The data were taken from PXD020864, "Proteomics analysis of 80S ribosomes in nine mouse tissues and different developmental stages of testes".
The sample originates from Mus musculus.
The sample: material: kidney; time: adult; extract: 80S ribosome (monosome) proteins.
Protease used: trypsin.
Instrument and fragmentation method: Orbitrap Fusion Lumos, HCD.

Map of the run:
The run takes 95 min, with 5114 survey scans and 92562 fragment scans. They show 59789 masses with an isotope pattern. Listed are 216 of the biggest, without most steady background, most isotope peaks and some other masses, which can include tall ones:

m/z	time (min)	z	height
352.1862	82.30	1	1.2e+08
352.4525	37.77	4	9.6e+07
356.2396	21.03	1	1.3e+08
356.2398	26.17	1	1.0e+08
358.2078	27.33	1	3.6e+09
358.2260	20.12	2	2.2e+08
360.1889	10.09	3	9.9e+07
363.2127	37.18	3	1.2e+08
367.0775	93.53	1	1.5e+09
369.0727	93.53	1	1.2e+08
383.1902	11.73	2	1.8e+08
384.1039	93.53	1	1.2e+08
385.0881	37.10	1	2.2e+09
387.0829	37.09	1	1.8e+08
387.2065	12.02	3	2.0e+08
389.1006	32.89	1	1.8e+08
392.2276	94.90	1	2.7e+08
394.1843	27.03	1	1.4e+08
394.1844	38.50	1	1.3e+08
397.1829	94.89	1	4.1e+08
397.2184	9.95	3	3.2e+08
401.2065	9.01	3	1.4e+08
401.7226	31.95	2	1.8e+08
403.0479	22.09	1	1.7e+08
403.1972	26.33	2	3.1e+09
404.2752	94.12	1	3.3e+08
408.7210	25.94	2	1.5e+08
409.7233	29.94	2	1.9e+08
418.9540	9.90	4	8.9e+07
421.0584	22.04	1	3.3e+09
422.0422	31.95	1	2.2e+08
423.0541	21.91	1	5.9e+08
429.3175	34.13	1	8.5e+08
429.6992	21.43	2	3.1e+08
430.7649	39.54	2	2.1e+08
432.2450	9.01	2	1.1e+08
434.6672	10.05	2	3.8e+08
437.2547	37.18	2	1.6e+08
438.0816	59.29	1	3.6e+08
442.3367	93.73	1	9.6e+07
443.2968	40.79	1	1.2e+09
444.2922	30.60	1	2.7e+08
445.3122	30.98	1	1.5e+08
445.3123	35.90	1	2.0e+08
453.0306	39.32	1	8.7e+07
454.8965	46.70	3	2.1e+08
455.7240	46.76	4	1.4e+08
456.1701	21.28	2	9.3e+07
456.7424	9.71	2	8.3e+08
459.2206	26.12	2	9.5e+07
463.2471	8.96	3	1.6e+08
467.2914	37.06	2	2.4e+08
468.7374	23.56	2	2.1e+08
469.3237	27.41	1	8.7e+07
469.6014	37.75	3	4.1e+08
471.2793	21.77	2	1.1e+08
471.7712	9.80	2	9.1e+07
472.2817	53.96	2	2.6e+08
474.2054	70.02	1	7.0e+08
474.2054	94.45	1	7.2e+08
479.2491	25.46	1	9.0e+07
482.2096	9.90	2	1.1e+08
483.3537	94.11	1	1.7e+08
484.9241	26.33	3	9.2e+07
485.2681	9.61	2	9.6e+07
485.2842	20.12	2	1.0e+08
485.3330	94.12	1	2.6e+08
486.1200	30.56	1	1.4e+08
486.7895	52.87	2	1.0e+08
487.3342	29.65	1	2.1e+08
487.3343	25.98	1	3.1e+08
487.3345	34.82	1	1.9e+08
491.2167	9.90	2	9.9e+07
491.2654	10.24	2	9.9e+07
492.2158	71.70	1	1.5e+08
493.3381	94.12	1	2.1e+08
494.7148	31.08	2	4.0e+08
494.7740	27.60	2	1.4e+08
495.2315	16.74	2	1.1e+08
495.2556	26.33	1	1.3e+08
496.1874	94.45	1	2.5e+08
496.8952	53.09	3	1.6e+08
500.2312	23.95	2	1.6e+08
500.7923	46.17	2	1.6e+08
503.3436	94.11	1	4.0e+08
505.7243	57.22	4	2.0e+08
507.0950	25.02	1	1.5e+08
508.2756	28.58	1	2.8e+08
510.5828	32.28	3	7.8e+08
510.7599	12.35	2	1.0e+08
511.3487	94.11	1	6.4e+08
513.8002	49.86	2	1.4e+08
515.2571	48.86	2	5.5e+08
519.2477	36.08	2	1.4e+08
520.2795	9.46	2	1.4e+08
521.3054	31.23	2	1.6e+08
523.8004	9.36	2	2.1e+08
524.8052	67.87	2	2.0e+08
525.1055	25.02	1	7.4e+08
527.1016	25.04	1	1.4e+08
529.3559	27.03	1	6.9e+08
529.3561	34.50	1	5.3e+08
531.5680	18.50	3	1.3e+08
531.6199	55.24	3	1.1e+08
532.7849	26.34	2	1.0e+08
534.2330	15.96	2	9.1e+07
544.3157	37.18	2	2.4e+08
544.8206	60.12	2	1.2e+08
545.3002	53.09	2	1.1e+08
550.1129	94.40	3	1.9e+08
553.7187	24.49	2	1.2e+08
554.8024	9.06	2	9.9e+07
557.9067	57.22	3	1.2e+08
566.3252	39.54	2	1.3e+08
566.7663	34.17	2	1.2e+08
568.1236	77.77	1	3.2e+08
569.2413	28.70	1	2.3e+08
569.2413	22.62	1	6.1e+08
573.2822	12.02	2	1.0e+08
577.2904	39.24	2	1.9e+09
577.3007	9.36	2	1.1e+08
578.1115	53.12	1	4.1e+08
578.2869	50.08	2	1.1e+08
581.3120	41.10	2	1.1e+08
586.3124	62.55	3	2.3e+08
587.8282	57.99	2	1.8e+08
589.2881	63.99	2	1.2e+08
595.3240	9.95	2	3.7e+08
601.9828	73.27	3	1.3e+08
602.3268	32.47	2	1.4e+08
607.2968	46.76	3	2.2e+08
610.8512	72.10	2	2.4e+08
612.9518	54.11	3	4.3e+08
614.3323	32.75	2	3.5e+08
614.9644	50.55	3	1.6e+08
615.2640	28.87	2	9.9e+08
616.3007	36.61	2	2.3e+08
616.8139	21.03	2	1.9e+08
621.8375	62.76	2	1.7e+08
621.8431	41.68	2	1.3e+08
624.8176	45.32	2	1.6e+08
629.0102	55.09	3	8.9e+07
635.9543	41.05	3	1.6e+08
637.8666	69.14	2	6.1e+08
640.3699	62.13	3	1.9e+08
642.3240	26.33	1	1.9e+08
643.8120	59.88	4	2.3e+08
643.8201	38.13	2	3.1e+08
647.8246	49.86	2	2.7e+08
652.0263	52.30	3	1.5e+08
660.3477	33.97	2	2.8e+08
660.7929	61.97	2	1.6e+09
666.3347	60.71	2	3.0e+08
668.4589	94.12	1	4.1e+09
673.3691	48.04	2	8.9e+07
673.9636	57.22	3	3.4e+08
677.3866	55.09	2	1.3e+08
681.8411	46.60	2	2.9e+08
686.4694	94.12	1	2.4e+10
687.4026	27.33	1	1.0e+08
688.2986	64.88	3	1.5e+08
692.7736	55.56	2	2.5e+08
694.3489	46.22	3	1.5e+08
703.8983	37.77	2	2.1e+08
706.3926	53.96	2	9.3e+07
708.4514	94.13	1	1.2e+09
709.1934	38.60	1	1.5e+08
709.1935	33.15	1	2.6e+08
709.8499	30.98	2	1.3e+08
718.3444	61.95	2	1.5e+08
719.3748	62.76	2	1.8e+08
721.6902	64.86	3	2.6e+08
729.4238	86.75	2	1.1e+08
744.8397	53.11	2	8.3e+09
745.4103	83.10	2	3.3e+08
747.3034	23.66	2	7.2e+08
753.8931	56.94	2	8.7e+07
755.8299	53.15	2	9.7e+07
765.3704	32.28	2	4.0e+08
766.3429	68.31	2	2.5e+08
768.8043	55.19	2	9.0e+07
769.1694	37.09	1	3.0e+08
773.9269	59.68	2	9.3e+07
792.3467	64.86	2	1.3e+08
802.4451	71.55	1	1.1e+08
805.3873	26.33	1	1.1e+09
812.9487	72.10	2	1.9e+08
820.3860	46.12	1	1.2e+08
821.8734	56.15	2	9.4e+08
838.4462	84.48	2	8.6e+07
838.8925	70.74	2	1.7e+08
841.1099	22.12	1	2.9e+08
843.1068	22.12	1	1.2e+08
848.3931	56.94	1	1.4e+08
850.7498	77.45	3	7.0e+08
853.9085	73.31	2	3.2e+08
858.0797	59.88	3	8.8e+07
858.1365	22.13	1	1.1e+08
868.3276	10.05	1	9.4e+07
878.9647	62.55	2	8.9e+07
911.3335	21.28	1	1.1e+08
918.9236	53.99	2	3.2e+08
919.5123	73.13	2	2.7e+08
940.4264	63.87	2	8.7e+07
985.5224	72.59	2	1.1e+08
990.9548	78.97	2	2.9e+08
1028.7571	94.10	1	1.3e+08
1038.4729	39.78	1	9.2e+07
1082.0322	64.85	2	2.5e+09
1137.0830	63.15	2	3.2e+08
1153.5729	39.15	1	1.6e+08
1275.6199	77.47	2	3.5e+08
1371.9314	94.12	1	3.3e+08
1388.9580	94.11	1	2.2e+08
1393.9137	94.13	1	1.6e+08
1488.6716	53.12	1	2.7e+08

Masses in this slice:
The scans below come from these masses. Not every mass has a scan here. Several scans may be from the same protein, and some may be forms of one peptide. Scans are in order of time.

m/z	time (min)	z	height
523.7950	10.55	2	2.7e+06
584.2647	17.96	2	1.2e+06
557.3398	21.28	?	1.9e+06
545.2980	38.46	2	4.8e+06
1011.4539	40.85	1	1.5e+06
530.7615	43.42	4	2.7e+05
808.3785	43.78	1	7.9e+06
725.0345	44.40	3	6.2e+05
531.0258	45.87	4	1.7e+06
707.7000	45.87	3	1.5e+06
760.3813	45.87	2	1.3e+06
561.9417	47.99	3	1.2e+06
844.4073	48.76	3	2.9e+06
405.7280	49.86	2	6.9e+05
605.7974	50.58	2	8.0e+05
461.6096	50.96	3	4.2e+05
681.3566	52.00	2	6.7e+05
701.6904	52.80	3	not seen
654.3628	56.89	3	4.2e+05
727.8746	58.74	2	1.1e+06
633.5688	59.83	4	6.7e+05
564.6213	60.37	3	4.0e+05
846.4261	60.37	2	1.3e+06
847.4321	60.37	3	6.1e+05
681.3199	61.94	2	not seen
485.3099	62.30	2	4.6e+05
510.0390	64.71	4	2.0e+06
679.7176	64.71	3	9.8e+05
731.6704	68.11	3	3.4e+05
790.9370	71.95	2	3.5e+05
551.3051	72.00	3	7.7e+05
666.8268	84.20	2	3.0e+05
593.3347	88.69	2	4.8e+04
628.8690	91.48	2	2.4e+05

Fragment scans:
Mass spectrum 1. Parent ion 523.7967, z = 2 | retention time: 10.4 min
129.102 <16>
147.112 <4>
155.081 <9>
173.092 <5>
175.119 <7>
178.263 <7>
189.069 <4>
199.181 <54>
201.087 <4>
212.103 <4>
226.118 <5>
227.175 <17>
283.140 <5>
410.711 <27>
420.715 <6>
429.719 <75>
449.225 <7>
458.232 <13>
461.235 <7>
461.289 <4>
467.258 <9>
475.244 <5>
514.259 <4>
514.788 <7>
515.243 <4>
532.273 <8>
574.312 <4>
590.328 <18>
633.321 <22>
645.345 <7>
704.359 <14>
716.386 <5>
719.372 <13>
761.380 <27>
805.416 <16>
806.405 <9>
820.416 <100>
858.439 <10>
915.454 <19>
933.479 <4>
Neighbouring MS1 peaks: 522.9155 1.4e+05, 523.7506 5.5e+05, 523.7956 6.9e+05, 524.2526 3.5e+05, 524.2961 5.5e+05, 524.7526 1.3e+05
Matches:
  LITEEASKR: 0.99
Ions assigned:
internal-EA-CO 173.092
y1 175.119
a2 199.181
internal-EA 201.087
b2 227.175
y7(2+) 410.711
y4 461.289
y8(2+) 467.258
prec-H2O(2+) 514.788
y5 590.328
y6 719.372
y7 820.416
Probable co-eluting peptide: MGPGATAGGAEK, charge 2, m/z 523.75; its peaks: y1 147.112, b2 189.069, y5 461.235, y6 532.273, y7 633.321, y8 704.359, y9 761.380, y10 858.439, y11 915.454

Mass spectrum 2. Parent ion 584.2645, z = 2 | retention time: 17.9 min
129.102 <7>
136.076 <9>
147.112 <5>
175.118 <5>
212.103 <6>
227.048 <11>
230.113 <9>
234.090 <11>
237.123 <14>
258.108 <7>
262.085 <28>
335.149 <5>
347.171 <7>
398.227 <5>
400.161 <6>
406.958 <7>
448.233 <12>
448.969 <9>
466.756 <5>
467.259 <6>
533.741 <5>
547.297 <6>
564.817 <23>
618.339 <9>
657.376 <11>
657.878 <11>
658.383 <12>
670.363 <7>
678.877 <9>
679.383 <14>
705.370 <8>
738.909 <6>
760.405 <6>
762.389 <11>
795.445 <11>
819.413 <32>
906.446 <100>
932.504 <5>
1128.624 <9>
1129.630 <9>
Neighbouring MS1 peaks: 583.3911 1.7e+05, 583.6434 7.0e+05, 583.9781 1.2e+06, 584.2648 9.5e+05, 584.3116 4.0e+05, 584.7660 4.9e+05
Matches:
  TC[Carbamidomethyl]SGGSAVLC[Carbamidomethyl]R: 0.99
Ions assigned:
y1 175.118
a2 234.090
b2 262.085
y2 335.149
y3 448.233
y10(2+) 533.741
y4 547.297
y5 618.339
y6 705.370
y7 762.389
y8 819.413
y9 906.446

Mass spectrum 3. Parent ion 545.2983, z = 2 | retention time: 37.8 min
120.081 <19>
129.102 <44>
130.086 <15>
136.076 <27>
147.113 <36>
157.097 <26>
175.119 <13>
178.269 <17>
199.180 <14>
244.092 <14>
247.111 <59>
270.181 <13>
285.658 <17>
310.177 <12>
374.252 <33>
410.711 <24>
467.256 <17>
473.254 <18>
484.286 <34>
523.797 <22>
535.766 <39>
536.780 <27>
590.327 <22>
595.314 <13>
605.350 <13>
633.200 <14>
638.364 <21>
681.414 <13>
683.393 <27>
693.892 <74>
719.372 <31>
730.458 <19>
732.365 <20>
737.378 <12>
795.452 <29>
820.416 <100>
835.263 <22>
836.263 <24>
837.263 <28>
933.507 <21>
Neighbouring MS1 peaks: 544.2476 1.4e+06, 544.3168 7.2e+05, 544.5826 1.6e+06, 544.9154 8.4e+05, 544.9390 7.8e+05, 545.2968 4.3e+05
Against scan 1, this peptide measures about 43.00 Da heavier. The peaks in common include that scan's y1, y5, y6, y7, y7(2+) and y8(2+). Shifted by that mass: scan 1's b2 to 270.181.
Matches:
  [Carbamyl]-LITEEASKR: 0.80
Ions assigned:
a1 129.102
b1 157.097
y1 175.119
b2 270.181
y7(2+) 410.711
y8(2+) 467.256
y5 590.327
y6 719.372
y7 820.416
y8 933.507

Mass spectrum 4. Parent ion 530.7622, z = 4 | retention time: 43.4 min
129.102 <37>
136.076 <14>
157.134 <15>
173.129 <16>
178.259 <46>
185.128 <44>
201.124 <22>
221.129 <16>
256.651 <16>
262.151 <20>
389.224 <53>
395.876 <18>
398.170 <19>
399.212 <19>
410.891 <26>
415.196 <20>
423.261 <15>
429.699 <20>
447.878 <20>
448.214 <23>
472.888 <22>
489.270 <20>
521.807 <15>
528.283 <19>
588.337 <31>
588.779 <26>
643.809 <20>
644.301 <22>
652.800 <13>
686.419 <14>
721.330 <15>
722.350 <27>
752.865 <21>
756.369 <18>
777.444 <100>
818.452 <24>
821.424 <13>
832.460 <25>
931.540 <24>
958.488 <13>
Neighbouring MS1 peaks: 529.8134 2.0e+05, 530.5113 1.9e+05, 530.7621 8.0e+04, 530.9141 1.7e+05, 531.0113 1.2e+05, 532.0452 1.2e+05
Matches:
  KDGNISSIQSMHVGEFNQK with an M+1 precursor: 0.90
Ions assigned:
y1-H2O 129.102
y3 389.224
b4-NH3 398.170
b8-H2O(2+) 399.212
b4 415.196
b5 528.283
y10(2+) 588.779
y11-H2O(2+) 643.809
y11-NH3(2+) 644.301
y11(2+) 652.800
y6 722.350
y13(2+) 752.865
y7 821.424
y8 958.488

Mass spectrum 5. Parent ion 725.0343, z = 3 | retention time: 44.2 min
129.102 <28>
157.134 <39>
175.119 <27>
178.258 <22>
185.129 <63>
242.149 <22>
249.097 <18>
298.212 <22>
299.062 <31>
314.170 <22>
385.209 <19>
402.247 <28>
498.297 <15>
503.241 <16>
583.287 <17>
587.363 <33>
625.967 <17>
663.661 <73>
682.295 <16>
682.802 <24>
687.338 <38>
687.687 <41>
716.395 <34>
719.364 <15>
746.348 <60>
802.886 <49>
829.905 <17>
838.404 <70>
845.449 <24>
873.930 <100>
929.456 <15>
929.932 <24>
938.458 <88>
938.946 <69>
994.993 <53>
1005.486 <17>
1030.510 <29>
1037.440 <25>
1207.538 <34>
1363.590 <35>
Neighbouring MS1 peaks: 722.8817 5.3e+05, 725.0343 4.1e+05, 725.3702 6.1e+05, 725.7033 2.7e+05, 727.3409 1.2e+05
Matches:
  LALEAAIKDNEC[Carbamidomethyl]EEGKGGIR: 0.99
Ions assigned:
a2 157.134
y1 175.119
b2 185.129
b3 298.212
internal-ALE 314.170
internal-ALEA 385.209
y4 402.247
b5 498.297
y9(2+) 503.241
y6 587.363
y17(3+) 625.967
y18(3+) 663.661
y12(2+) 682.295
y12(2+) isotope 682.802
y19(3+) 687.338
y7 716.395
prec-NH3(3+) 719.364
y13(2+) 746.348
y14(2+) 802.886
y15-NH3(2+) 829.905
y15(2+) 838.404
y8 845.449
y16(2+) 873.930
y17-H2O(2+) 929.456
y17-NH3(2+) 929.932
y17(2+) 938.458
y18(2+) 994.993
y9 1005.486
y19(2+) 1030.510
y12 1363.590

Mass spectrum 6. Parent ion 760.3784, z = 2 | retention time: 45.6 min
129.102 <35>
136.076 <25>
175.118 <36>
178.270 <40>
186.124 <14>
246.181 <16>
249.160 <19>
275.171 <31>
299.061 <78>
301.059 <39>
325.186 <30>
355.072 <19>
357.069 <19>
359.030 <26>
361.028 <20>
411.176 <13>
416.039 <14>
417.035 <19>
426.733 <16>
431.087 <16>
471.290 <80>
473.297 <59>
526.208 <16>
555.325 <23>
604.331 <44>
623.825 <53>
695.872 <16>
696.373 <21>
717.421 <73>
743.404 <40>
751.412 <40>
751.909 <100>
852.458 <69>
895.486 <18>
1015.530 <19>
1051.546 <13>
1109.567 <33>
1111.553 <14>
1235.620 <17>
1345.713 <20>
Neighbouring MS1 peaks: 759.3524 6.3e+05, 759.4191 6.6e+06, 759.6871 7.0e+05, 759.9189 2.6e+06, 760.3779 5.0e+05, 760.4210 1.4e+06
Matches:
  SWHDVQVSTAYVK: 0.90
Ions assigned:
y1-H2O 129.102
imm. Y 136.076
y2 246.181
b3 411.176
b4 526.208
y11(2+) 623.825
y8 895.486
y10 1109.567

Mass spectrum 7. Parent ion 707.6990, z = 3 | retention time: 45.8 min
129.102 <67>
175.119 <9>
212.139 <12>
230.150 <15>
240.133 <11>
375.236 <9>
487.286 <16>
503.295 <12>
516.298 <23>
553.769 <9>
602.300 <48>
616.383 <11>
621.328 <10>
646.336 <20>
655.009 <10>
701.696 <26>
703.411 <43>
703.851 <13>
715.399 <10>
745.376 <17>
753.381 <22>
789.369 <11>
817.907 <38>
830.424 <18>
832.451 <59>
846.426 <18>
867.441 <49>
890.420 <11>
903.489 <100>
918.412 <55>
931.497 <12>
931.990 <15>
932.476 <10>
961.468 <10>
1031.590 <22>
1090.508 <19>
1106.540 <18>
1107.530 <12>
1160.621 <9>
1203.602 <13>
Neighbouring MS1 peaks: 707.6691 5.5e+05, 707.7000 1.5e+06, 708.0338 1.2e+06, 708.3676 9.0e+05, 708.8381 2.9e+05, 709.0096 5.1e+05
Matches:
  ASTKVEVDMEKAESLQVTR: 0.99
Ions assigned:
y1 175.119
internal-TK-H2O 212.139
internal-TK 230.150
y3 375.236
b5 487.286
y4 503.295
y9(2+) 516.298
y5 616.383
y16(3+) 621.328
y11(2+) 646.336
y17(3+) 655.009
prec-H2O(3+) 701.696
y6 703.411
y12(2+) 703.851
b7 715.399
y13(2+) 753.381
y14(2+) 817.907
b8 830.424
y7 832.451
y15(2+) 867.441
y8 903.489
y16(2+) 931.497
b9 961.468
y9 1031.590
b10 1090.508
y10 1160.621

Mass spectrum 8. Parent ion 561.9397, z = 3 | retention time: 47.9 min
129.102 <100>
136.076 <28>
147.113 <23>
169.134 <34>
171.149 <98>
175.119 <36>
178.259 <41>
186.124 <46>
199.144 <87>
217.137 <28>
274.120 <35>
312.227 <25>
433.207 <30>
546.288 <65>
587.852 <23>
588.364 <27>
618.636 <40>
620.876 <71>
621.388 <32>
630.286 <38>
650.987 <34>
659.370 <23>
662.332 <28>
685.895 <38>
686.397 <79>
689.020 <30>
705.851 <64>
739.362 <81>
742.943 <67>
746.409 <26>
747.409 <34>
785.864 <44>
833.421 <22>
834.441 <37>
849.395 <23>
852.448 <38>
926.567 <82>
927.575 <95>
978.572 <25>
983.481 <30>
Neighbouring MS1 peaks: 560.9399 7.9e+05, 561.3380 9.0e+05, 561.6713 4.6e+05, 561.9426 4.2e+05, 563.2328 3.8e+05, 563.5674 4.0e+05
Matches:
  IC[Carbamidomethyl]SPDKMIGFSETAK: 0.99
Ions assigned:
y1-H2O 129.102
y1 147.113
b2 274.120
y12(2+) 662.332
y13(2+) 705.851
y7 739.362
y14(2+) 785.864
y8-H2O 834.441
y8 852.448
y9 983.481

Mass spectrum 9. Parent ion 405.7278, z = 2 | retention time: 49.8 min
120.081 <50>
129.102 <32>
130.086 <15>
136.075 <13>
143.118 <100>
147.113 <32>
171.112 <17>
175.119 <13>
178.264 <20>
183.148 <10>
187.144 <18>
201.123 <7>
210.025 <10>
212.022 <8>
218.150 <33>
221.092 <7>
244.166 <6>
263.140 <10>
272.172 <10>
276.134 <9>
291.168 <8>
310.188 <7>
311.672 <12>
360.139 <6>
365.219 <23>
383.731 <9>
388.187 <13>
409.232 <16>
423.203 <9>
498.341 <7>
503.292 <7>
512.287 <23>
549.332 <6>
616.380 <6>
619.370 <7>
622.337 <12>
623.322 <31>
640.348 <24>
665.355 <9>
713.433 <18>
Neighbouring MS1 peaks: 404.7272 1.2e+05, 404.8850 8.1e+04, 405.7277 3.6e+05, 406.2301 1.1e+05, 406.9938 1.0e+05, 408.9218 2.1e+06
Matches:
  GLQFFAK: 0.99
Ions assigned:
imm. F 120.081
y1-H2O 129.102
y1-NH3 130.086
a2 143.118
y1 147.113
b2 171.112
y2-NH3 201.123
y2 218.150
internal-QF 276.134
y3 365.219
internal-QFF 423.203
y4 512.287
y5-NH3 623.322
y5 640.348

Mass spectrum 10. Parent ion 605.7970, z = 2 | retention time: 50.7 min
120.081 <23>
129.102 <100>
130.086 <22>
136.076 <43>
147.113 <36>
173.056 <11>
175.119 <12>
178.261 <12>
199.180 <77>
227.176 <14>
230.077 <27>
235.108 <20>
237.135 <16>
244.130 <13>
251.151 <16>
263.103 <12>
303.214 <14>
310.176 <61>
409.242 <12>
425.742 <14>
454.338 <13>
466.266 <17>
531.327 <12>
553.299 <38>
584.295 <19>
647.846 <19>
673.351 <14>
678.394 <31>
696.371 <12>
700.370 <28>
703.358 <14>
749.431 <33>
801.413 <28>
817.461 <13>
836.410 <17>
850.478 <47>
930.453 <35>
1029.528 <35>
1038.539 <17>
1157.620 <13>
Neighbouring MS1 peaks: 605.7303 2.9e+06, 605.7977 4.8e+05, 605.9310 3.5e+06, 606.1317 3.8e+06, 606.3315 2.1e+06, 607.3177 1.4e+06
Matches:
  [Carbamyl]-EGMTAFVEKR: 0.85
Ions assigned:
imm. F 120.081
b1 173.056
y1 175.119
b2 230.077
y2 303.214
y7(2+) 425.742
y4 531.327
y5 678.394
y6 749.431
y7 850.478
y9 1038.539

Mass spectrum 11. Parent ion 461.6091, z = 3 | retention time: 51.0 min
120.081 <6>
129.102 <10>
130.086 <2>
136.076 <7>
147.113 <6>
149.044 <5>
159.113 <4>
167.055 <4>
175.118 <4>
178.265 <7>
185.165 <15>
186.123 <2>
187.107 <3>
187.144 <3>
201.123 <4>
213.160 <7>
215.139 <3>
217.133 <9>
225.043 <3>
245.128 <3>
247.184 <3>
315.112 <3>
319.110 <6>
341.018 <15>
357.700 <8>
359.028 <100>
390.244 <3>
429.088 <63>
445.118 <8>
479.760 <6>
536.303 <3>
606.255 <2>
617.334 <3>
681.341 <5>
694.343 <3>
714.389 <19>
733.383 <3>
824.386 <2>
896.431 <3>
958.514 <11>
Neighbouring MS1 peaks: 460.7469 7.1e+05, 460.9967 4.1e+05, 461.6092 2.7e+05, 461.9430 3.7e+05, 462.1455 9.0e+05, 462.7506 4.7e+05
Matches:
  LVVLPFPGKEQR: 0.99
Ions assigned:
imm. F 120.081
y1 175.118
a2 185.165
b2 213.160
y6(2+) 357.700
y8(2+) 479.760
y9(2+) 536.303
y5 617.334
y6 714.389
y8 958.514

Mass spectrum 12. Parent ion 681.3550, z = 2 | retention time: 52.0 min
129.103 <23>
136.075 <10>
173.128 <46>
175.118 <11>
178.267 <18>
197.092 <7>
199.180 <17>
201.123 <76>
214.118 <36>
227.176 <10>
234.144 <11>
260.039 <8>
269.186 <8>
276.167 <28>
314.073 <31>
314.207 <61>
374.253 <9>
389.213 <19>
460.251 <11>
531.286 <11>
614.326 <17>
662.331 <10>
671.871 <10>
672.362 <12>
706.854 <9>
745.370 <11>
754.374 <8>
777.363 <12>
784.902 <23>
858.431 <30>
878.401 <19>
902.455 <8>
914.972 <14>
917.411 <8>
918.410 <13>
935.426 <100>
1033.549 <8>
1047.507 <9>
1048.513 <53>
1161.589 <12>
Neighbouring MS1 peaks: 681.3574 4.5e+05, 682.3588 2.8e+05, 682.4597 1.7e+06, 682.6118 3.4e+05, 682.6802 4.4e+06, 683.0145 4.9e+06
Matches:
  SLLLGTDMAANQK: 0.99
Ions assigned:
y1-H2O 129.103
a2 173.128
internal-LL-CO 199.180
b2 201.123
internal-LL 227.176
b3 314.207
y3 389.213
y4 460.251
y5 531.286
y6 662.331
prec-H2O(2+) 672.362
y7 777.363
y8 878.401
b9 902.455
y9-H2O 917.411
y9-NH3 918.410
y9 935.426
y10 1048.513
y11 1161.589

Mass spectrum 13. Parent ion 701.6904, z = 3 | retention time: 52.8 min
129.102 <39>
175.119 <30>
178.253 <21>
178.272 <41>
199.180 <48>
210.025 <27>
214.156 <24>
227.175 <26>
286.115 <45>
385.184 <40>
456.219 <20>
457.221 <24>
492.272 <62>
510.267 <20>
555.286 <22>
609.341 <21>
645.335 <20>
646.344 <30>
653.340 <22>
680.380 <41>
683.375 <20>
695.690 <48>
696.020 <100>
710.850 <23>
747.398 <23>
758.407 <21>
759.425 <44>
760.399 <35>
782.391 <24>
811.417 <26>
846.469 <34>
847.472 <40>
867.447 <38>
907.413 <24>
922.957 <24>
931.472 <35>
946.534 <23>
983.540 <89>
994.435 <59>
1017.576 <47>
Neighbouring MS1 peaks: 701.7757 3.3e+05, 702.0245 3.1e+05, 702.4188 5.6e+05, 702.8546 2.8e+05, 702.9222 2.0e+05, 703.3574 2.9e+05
Matches:
  QIENVVDKTFFHQENVR: 0.90
Ions assigned:
y1 175.119
a2 214.156
y7-H2O(2+) 456.219
y5 645.335
y10(2+) 653.340
b6 683.375
prec-H2O(3+) 695.690
prec-NH3(3+) 696.020
y11(2+) 710.850
y12(2+) 760.399
y6 782.391
y15-NH3(2+) 922.957
y15(2+) 931.472

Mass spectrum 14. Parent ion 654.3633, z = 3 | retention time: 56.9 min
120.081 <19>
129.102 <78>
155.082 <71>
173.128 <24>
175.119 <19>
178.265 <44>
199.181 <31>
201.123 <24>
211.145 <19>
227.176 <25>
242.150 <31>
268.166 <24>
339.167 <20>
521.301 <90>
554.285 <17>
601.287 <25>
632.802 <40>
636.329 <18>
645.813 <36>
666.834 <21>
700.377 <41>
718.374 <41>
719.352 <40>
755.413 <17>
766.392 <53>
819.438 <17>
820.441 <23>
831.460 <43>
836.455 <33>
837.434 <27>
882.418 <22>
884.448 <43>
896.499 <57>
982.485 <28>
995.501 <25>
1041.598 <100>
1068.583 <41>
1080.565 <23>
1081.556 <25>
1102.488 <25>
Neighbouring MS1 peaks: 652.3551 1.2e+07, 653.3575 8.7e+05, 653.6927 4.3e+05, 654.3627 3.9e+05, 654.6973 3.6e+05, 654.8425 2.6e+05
Matches:
  INRIEEEKISMASLLSK: 0.60
Ions assigned:
y1-H2O 129.102
b6 755.413
y8-NH3 819.438
y8 836.455
b7 884.448
b8-NH3 995.501

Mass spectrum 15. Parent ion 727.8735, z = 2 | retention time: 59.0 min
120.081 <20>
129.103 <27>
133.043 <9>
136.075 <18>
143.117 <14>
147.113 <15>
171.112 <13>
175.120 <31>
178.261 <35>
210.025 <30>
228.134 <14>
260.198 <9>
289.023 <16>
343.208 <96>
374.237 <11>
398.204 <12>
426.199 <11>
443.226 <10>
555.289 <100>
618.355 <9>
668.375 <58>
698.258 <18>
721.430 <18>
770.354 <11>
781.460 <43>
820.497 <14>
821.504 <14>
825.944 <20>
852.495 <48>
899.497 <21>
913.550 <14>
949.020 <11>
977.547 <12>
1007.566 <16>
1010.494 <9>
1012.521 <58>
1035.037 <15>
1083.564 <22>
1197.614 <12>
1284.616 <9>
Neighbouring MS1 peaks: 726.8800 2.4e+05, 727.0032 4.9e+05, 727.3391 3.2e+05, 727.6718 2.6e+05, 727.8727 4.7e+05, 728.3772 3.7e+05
Matches:
  GLSNAC[Carbamidomethyl]ALLPDPAR: 0.99
Ions assigned:
imm. C(cam) 133.043
a2 143.117
b2 171.112
y1 175.120
y3 343.208
b5-NH3 426.199
b5 443.226
y5 555.289
y6 668.375
b8-NH3 770.354
y7 781.460
y8 852.495
y9 1012.521
y10 1083.564
y11 1197.614

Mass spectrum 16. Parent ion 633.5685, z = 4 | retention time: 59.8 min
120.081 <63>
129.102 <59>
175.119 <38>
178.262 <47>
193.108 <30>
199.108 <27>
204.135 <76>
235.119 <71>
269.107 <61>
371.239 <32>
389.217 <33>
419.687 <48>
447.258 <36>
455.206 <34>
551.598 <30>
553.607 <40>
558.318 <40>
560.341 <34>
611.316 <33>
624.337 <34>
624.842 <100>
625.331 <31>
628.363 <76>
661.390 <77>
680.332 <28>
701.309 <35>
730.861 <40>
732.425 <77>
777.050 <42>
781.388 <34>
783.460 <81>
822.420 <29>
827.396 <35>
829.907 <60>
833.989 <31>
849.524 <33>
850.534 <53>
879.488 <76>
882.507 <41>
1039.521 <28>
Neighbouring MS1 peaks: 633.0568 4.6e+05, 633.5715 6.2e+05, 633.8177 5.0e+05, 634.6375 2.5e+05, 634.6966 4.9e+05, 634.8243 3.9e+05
Matches:
  HMGLFDHAAKIEAAC[Carbamidomethyl]FATIKDGK: 0.99
Ions assigned:
imm. F 120.081
y1-H2O 129.102
y2 204.135
b2 269.107
b7(2+) 419.687
y4 447.258
b8(2+) 455.206
b15(3+) 551.598
y5 560.341
b11(2+) 611.316
y6 661.390
b6 701.309
y7 732.425
y8 879.488
y9 1039.521

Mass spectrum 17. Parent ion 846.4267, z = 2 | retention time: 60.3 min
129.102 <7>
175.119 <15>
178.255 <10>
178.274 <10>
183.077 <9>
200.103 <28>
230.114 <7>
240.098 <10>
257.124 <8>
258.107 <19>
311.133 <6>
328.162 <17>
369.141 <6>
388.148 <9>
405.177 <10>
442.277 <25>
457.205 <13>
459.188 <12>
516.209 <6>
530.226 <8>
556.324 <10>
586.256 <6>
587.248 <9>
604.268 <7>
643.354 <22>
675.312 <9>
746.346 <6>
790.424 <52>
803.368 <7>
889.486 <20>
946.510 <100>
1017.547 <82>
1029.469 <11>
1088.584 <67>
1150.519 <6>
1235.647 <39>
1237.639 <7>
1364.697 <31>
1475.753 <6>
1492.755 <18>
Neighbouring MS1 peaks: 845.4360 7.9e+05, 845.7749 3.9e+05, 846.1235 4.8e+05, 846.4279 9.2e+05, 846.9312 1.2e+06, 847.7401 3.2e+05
Matches:
  AQQEFAAGVFSNPAVR: 0.99
Ions assigned:
y1 175.119
b2-NH3 183.077
b2 200.103
internal-QE-CO 230.114
internal-QE-H2O 240.098
internal-QQ 257.124
internal-QE 258.107
b3-NH3 311.133
b3 328.162
internal-QEF 405.177
y4 442.277
b4 457.205
y5 556.324
b5-H2O 586.256
b5-NH3 587.248
b5 604.268
y6 643.354
b6 675.312
b7 746.346
y7 790.424
b8 803.368
y8 889.486
y9 946.510
y10 1017.547
y11 1088.584
y12 1235.647
y13 1364.697
y14 1492.755

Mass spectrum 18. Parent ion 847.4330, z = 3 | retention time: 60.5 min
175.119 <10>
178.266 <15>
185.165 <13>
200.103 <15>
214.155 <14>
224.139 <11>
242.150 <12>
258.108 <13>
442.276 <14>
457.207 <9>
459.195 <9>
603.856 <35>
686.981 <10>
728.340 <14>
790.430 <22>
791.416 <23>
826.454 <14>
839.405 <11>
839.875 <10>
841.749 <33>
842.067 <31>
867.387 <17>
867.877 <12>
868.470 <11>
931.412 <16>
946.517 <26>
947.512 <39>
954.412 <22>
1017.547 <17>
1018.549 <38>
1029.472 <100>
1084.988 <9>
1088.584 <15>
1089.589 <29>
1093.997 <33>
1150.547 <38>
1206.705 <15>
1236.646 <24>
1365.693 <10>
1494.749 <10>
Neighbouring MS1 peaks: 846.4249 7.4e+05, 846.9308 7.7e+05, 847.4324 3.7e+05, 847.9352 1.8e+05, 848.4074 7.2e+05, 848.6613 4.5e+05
Matches:
  QTGASFQKAQQEFAAGVFSNPAVR with an M+1 precursor: 0.85
Ions assigned:
y1 175.119
y4 442.276
y7 790.430
y9 946.517
y9 isotope 947.512
y10 1017.547
y10 isotope 1018.549
y11 1088.584
y11 isotope 1089.589

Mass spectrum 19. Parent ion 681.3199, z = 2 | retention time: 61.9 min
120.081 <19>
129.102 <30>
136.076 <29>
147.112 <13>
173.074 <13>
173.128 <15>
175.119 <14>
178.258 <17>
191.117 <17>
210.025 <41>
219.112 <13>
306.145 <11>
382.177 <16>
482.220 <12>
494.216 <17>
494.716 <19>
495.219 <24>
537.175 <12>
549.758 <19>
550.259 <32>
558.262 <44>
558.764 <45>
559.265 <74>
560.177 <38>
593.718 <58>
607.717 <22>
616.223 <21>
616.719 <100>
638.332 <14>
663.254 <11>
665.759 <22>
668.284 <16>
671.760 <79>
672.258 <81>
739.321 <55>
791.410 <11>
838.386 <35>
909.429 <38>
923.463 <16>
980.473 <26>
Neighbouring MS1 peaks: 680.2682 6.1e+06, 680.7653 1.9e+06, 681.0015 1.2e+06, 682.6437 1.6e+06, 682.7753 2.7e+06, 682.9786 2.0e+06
Matches:
  AFYAAVAADC[Carbamidomethyl]FR: 0.99
Ions assigned:
imm. F 120.081
imm. Y 136.076
y1 175.119
a2 191.117
b2 219.112
internal-YAA 306.145
b3 382.177
y3 482.220
y5 668.284
y6 739.321
y7 838.386
y8 909.429
y9 980.473

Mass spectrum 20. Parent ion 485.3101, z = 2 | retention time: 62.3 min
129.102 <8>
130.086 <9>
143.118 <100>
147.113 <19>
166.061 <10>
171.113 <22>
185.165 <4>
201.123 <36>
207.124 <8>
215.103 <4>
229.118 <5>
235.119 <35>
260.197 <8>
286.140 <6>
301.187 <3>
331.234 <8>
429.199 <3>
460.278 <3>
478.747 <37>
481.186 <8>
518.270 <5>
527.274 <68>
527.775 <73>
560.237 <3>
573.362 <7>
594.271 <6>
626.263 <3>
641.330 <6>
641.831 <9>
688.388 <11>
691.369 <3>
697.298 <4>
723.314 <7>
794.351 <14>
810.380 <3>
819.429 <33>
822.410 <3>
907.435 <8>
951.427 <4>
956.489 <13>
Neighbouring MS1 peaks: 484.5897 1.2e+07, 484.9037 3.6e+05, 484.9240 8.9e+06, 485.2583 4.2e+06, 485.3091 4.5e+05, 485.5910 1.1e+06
Matches:
  LVVLPFPGK: 0.90
Ions assigned:
y1-H2O 129.102
y1-NH3 130.086
y1 147.113
a2 185.165
y3 301.187
Probable co-eluting peptide: AVDIPHMDIEALK, charge 3, m/z 484.59; its peaks: b2 171.113, y2 260.197, b3 286.140, y3 331.234, y4 460.278, y5 573.362, y6 688.388, y7 819.429, y8 956.489

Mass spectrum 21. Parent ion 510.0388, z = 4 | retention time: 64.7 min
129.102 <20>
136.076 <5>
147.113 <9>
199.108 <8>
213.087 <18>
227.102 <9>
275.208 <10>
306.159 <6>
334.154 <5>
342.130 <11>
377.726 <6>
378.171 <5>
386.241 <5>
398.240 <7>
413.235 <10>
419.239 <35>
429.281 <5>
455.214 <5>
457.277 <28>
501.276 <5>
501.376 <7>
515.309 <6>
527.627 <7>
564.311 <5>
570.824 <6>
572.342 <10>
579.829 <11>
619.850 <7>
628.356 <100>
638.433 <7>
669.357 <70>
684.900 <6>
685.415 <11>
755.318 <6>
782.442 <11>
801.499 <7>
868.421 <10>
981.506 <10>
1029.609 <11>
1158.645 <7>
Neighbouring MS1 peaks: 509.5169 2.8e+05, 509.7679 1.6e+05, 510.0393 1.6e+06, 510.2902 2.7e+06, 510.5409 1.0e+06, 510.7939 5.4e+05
Matches:
  SKGLAPDLPEDLYHLIKK: 0.99
Ions assigned:
y1-H2O 129.102
imm. Y 136.076
y1 147.113
b2-NH3 199.108
internal-PD 213.087
internal-PE 227.102
y2 275.208
internal-PED 342.130
b4 386.241
y10(3+) 419.239
a5 429.281
internal-DLPE 455.214
b5 457.277
y4 501.376
y8(2+) 515.309
y13(3+) 527.627
y9-H2O(2+) 570.824
y9(2+) 579.829
y10(2+) 628.356
y5 638.433
b7 669.357
y11(2+) 684.900
b8 782.442
y6 801.499
y8 1029.609
y9 1158.645

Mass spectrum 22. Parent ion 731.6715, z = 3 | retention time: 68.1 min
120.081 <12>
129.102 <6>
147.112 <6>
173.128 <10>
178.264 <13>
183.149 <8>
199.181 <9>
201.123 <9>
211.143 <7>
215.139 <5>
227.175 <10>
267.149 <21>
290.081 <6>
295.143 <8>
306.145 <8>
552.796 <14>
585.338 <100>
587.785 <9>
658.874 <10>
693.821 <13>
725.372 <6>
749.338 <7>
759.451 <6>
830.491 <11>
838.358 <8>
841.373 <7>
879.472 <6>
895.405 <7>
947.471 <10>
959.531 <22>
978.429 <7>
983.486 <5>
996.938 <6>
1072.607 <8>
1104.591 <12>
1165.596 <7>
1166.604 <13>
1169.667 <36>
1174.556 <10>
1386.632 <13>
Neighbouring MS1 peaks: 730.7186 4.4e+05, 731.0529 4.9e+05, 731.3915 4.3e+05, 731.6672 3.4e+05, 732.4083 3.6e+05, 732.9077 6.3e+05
Matches:
  VTGFLC[Carbamidomethyl]EPDPVHFSEAMEK: 0.90
Ions assigned:
imm. F 120.081
y1-H2O 129.102
y1 147.112
a2 173.128
b2 201.123
internal-TGF 306.145
y10(2+) 587.785
y12(2+) 693.821
y13-H2O(2+) 749.338
y14(2+) 838.358
y7 841.373
y8 978.429
y17(2+) 996.938
y10 1174.556
y12 1386.632

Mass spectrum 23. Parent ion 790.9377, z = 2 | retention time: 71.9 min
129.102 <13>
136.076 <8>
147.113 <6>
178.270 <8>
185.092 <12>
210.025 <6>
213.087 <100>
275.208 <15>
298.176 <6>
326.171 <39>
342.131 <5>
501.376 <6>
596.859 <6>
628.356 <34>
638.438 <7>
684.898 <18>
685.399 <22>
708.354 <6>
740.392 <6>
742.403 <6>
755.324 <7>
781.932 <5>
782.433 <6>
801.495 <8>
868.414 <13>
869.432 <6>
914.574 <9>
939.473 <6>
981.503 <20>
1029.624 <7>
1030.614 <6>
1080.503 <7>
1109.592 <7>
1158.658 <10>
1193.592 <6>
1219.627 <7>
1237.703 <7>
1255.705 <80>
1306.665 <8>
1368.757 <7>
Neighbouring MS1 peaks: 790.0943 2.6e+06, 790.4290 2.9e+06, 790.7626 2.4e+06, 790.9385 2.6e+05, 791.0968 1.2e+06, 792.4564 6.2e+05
Relative to scan 21, the neutral mass is about 456.27 Da lighter. The peaks in common include that scan's y2, y4, y5, y6, y8, y9, y10(2+) and y11(2+). Shifted by that mass: that scan's b7 to 213.087 (b2 here), b8 to 326.171 (b3 here).
Matches:
  PDLPEDLYHLIKK: 0.99
Ions assigned:
y1-H2O 129.102
imm. Y 136.076
y1 147.113
a2 185.092
b2 213.087
y2 275.208
a3 298.176
b3 326.171
internal-PED 342.131
y4 501.376
y10(2+) 628.356
y5 638.438
y11(2+) 684.898
y11(2+) isotope 685.399
y12(2+) 742.403
prec-H2O(2+) 781.932
prec-NH3(2+) 782.433
y6 801.495
y7 914.574
y8 1029.624
b9 1080.503
y9 1158.658
b10 1193.592
y10-H2O 1237.703
y10 1255.705
b11 1306.665

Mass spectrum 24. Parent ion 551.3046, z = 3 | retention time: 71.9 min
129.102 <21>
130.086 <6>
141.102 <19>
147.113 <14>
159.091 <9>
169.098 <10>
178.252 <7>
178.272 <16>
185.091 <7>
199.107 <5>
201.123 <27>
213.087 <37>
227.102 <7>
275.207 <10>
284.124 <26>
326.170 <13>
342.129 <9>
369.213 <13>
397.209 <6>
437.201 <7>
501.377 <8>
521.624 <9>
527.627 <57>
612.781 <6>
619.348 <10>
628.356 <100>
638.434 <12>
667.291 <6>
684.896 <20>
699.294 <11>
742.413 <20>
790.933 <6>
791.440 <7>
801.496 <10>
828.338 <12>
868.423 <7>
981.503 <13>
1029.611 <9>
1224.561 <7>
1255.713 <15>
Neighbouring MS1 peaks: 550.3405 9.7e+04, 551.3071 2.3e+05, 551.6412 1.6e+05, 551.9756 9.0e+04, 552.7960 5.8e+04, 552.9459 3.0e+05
Against scan 23, the neutral mass is about 71.03 Da heavier. The peaks in common include that scan's y4, y5, y6, y8, y10, y10(2+), y11(2+) and y12(2+). Moved by the same mass: scan 23's b2 to 284.124 (b3 here), b3 to 397.209 (b4 here).
Matches:
  APDLPEDLYHLIKK: 0.99
Ions assigned:
y1-H2O 129.102
y1-NH3 130.086
a2 141.102
y1 147.113
b2 169.098
internal-PD-CO 185.091
internal-PE-CO 199.107
internal-PD 213.087
internal-PE 227.102
y2 275.207
b3 284.124
internal-PDL 326.170
internal-PED 342.129
a4 369.213
b4 397.209
y4 501.377
y13(3+) 527.627
y10-H2O(2+) 619.348
y10(2+) 628.356
y5 638.434
internal-PDLPED 667.291
y11(2+) 684.896
y12(2+) 742.413
y13(2+) 790.933
y13(2+) isotope 791.440
y6 801.496
y8 1029.611
y10 1255.713

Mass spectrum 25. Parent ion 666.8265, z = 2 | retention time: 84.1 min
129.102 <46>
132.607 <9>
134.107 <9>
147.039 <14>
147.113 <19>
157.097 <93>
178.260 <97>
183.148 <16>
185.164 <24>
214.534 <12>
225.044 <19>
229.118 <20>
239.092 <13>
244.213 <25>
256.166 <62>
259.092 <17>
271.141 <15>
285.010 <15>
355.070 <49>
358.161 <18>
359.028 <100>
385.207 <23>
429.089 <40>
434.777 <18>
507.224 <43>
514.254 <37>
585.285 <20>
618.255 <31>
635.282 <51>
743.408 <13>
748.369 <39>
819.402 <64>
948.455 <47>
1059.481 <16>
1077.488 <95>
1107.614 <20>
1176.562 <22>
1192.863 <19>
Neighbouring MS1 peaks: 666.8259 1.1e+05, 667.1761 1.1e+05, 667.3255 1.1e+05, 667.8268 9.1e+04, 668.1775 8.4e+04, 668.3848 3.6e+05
Matches:
  [Carbamyl]-LVEEAIQC[Carbamidomethyl]AEK: 0.90
Ions assigned:
a1 129.102
y1 147.113
b1 157.097
internal-VE 229.118
b2 256.166
internal-EE 259.092
internal-VEE 358.161
b3 385.207
y4 507.224
b4 514.254
b5 585.285
y5-NH3 618.255
y5 635.282
y6 748.369
y7 819.402
y8 948.455
y9-H2O 1059.481
y9 1077.488
y10 1176.562

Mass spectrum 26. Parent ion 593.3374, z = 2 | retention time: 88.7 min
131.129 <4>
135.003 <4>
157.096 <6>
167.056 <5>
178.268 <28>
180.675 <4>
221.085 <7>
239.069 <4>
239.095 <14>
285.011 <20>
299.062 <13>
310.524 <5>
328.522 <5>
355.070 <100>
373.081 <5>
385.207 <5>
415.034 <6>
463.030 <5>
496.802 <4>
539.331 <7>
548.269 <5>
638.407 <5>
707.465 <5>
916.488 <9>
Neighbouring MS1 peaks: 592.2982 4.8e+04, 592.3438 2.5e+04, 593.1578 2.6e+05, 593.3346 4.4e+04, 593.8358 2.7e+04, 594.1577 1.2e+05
Matches:
  [Carbamyl]-LLDYVPIGPR: 0.40
Ions assigned:
b1 157.096
b3 385.207
y5 539.331
b4 548.269
y6 638.407
y8 916.488

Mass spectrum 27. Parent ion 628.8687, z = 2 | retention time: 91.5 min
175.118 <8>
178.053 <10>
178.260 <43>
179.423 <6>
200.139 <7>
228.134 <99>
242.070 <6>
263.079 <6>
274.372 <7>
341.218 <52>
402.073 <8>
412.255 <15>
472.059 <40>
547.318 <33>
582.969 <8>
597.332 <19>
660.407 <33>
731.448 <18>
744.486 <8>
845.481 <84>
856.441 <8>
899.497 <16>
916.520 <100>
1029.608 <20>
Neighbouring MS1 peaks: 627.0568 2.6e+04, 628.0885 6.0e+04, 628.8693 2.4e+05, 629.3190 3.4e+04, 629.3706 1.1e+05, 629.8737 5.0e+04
Matches:
  [Carbamyl]-ALLANALTSALR: 0.90
Ions assigned:
y1 175.118
a2 200.139
b2 228.134
b3 341.218
b4 412.255
y5 547.318
b6 597.332
y6 660.407
y8 845.481
y9-NH3 899.497
y9 916.520
y10 1029.608

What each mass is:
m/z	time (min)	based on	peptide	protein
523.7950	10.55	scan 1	LITEEASKR	Idh3a
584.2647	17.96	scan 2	TC[Carbamidomethyl]SGGSAVLC[Carbamidomethyl]R	Psap
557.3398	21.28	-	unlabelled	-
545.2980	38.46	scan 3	[Carbamyl]-LITEEASKR (uncertain)	Idh3a, if the peptide is right
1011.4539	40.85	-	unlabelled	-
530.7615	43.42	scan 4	KDGNISSIQSMHVGEFNQK with an M+1 precursor	Slc12a1
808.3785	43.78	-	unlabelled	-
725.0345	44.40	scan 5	LALEAAIKDNEC[Carbamidomethyl]EEGKGGIR	Slc12a1
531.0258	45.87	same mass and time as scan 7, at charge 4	ASTKVEVDMEKAESLQVTR	Nsf
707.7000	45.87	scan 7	ASTKVEVDMEKAESLQVTR	Nsf
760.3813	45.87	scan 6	SWHDVQVSTAYVK	Tpd52l2
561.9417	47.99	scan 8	IC[Carbamidomethyl]SPDKMIGFSETAK	Nsf
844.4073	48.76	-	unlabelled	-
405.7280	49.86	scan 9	GLQFFAK	Slc12a1
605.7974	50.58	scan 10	[Carbamyl]-EGMTAFVEKR	Echs1
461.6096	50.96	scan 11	LVVLPFPGKEQR	Fetub
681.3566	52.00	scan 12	SLLLGTDMAANQK	Pyroxd2
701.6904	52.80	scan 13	QIENVVDKTFFHQENVR	Lsg1
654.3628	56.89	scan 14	INRIEEEKISMASLLSK (uncertain)	a variant or close relative of Slc12a1, if the peptide is right
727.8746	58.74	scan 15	GLSNAC[Carbamidomethyl]ALLPDPAR	Psap
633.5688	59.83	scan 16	HMGLFDHAAKIEAAC[Carbamidomethyl]FATIKDGK	Idh3a
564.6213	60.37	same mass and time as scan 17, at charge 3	AQQEFAAGVFSNPAVR	Scamp3
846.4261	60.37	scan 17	AQQEFAAGVFSNPAVR	Scamp3
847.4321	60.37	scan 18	QTGASFQKAQQEFAAGVFSNPAVR with an M+1 precursor	Scamp3
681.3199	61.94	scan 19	AFYAAVAADC[Carbamidomethyl]FR	Slc12a1
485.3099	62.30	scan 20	LVVLPFPGK	Fetub
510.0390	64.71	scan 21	SKGLAPDLPEDLYHLIKK	Rps13
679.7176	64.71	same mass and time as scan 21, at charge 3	SKGLAPDLPEDLYHLIKK	Rps13
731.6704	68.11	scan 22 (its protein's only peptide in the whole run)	VTGFLC[Carbamidomethyl]EPDPVHFSEAMEK	Alg2 (rests on one peptide)
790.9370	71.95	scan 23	PDLPEDLYHLIKK	Rps13
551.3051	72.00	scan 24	APDLPEDLYHLIKK	Rps13
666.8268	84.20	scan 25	[Carbamyl]-LVEEAIQC[Carbamidomethyl]AEK	Echs1
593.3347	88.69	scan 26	[Carbamyl]-LLDYVPIGPR (only a guess)	Nsf, if the peptide is right
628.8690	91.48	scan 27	[Carbamyl]-ALLANALTSALR	Tmem33

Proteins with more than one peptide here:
- Scans 1 and 16: 2 peptides of Isocitrate dehydrogenase [NAD] subunit alpha, mitochondrial (Idh3a, Q9D6R2). These scans cover residues 170-178 and 317-339 of its 366 residues. Scan 3 may belong here too.
- Scans 2 and 15: 2 peptides of Prosaposin (Psap, Q61207). These scans cover residues 24-34 and 343-356 of its 557 residues.
- Scans 4, 5, 9 and 19: 4 peptides of Solute carrier family 12 member 1 (Slc12a1, P55014). These scans cover residues 526-532, 742-753, 835-854 and 872-890 of its 1095 residues. Scan 14 may belong here too.
- Scans 7 and 8: 2 peptides of Vesicle-fusing ATPase (Nsf, P46460). These scans cover residues 459-477 and 567-581 of its 744 residues. Scan 26 may belong here too.
- Scans 10 and 25: 2 peptides of Enoyl-CoA hydratase, mitochondrial (Echs1, Q8BH95). These scans cover residues 218-228 and 274-283 of its 290 residues.
- Scans 11 and 20: 2 peptides of Fetuin-B (Fetub, Q9QXC1). These scans cover residues 359-370 of its 388 residues.
- Scans 17 and 18: 2 peptides of Secretory carrier-associated membrane protein 3 (Scamp3, O35609). These scans cover residues 308-331 of its 349 residues.
- Scans 21, 23 and 24: 3 peptides of Small ribosomal subunit protein uS15 (Rps13, P62301). These scans cover residues 77-94 of its 151 residues.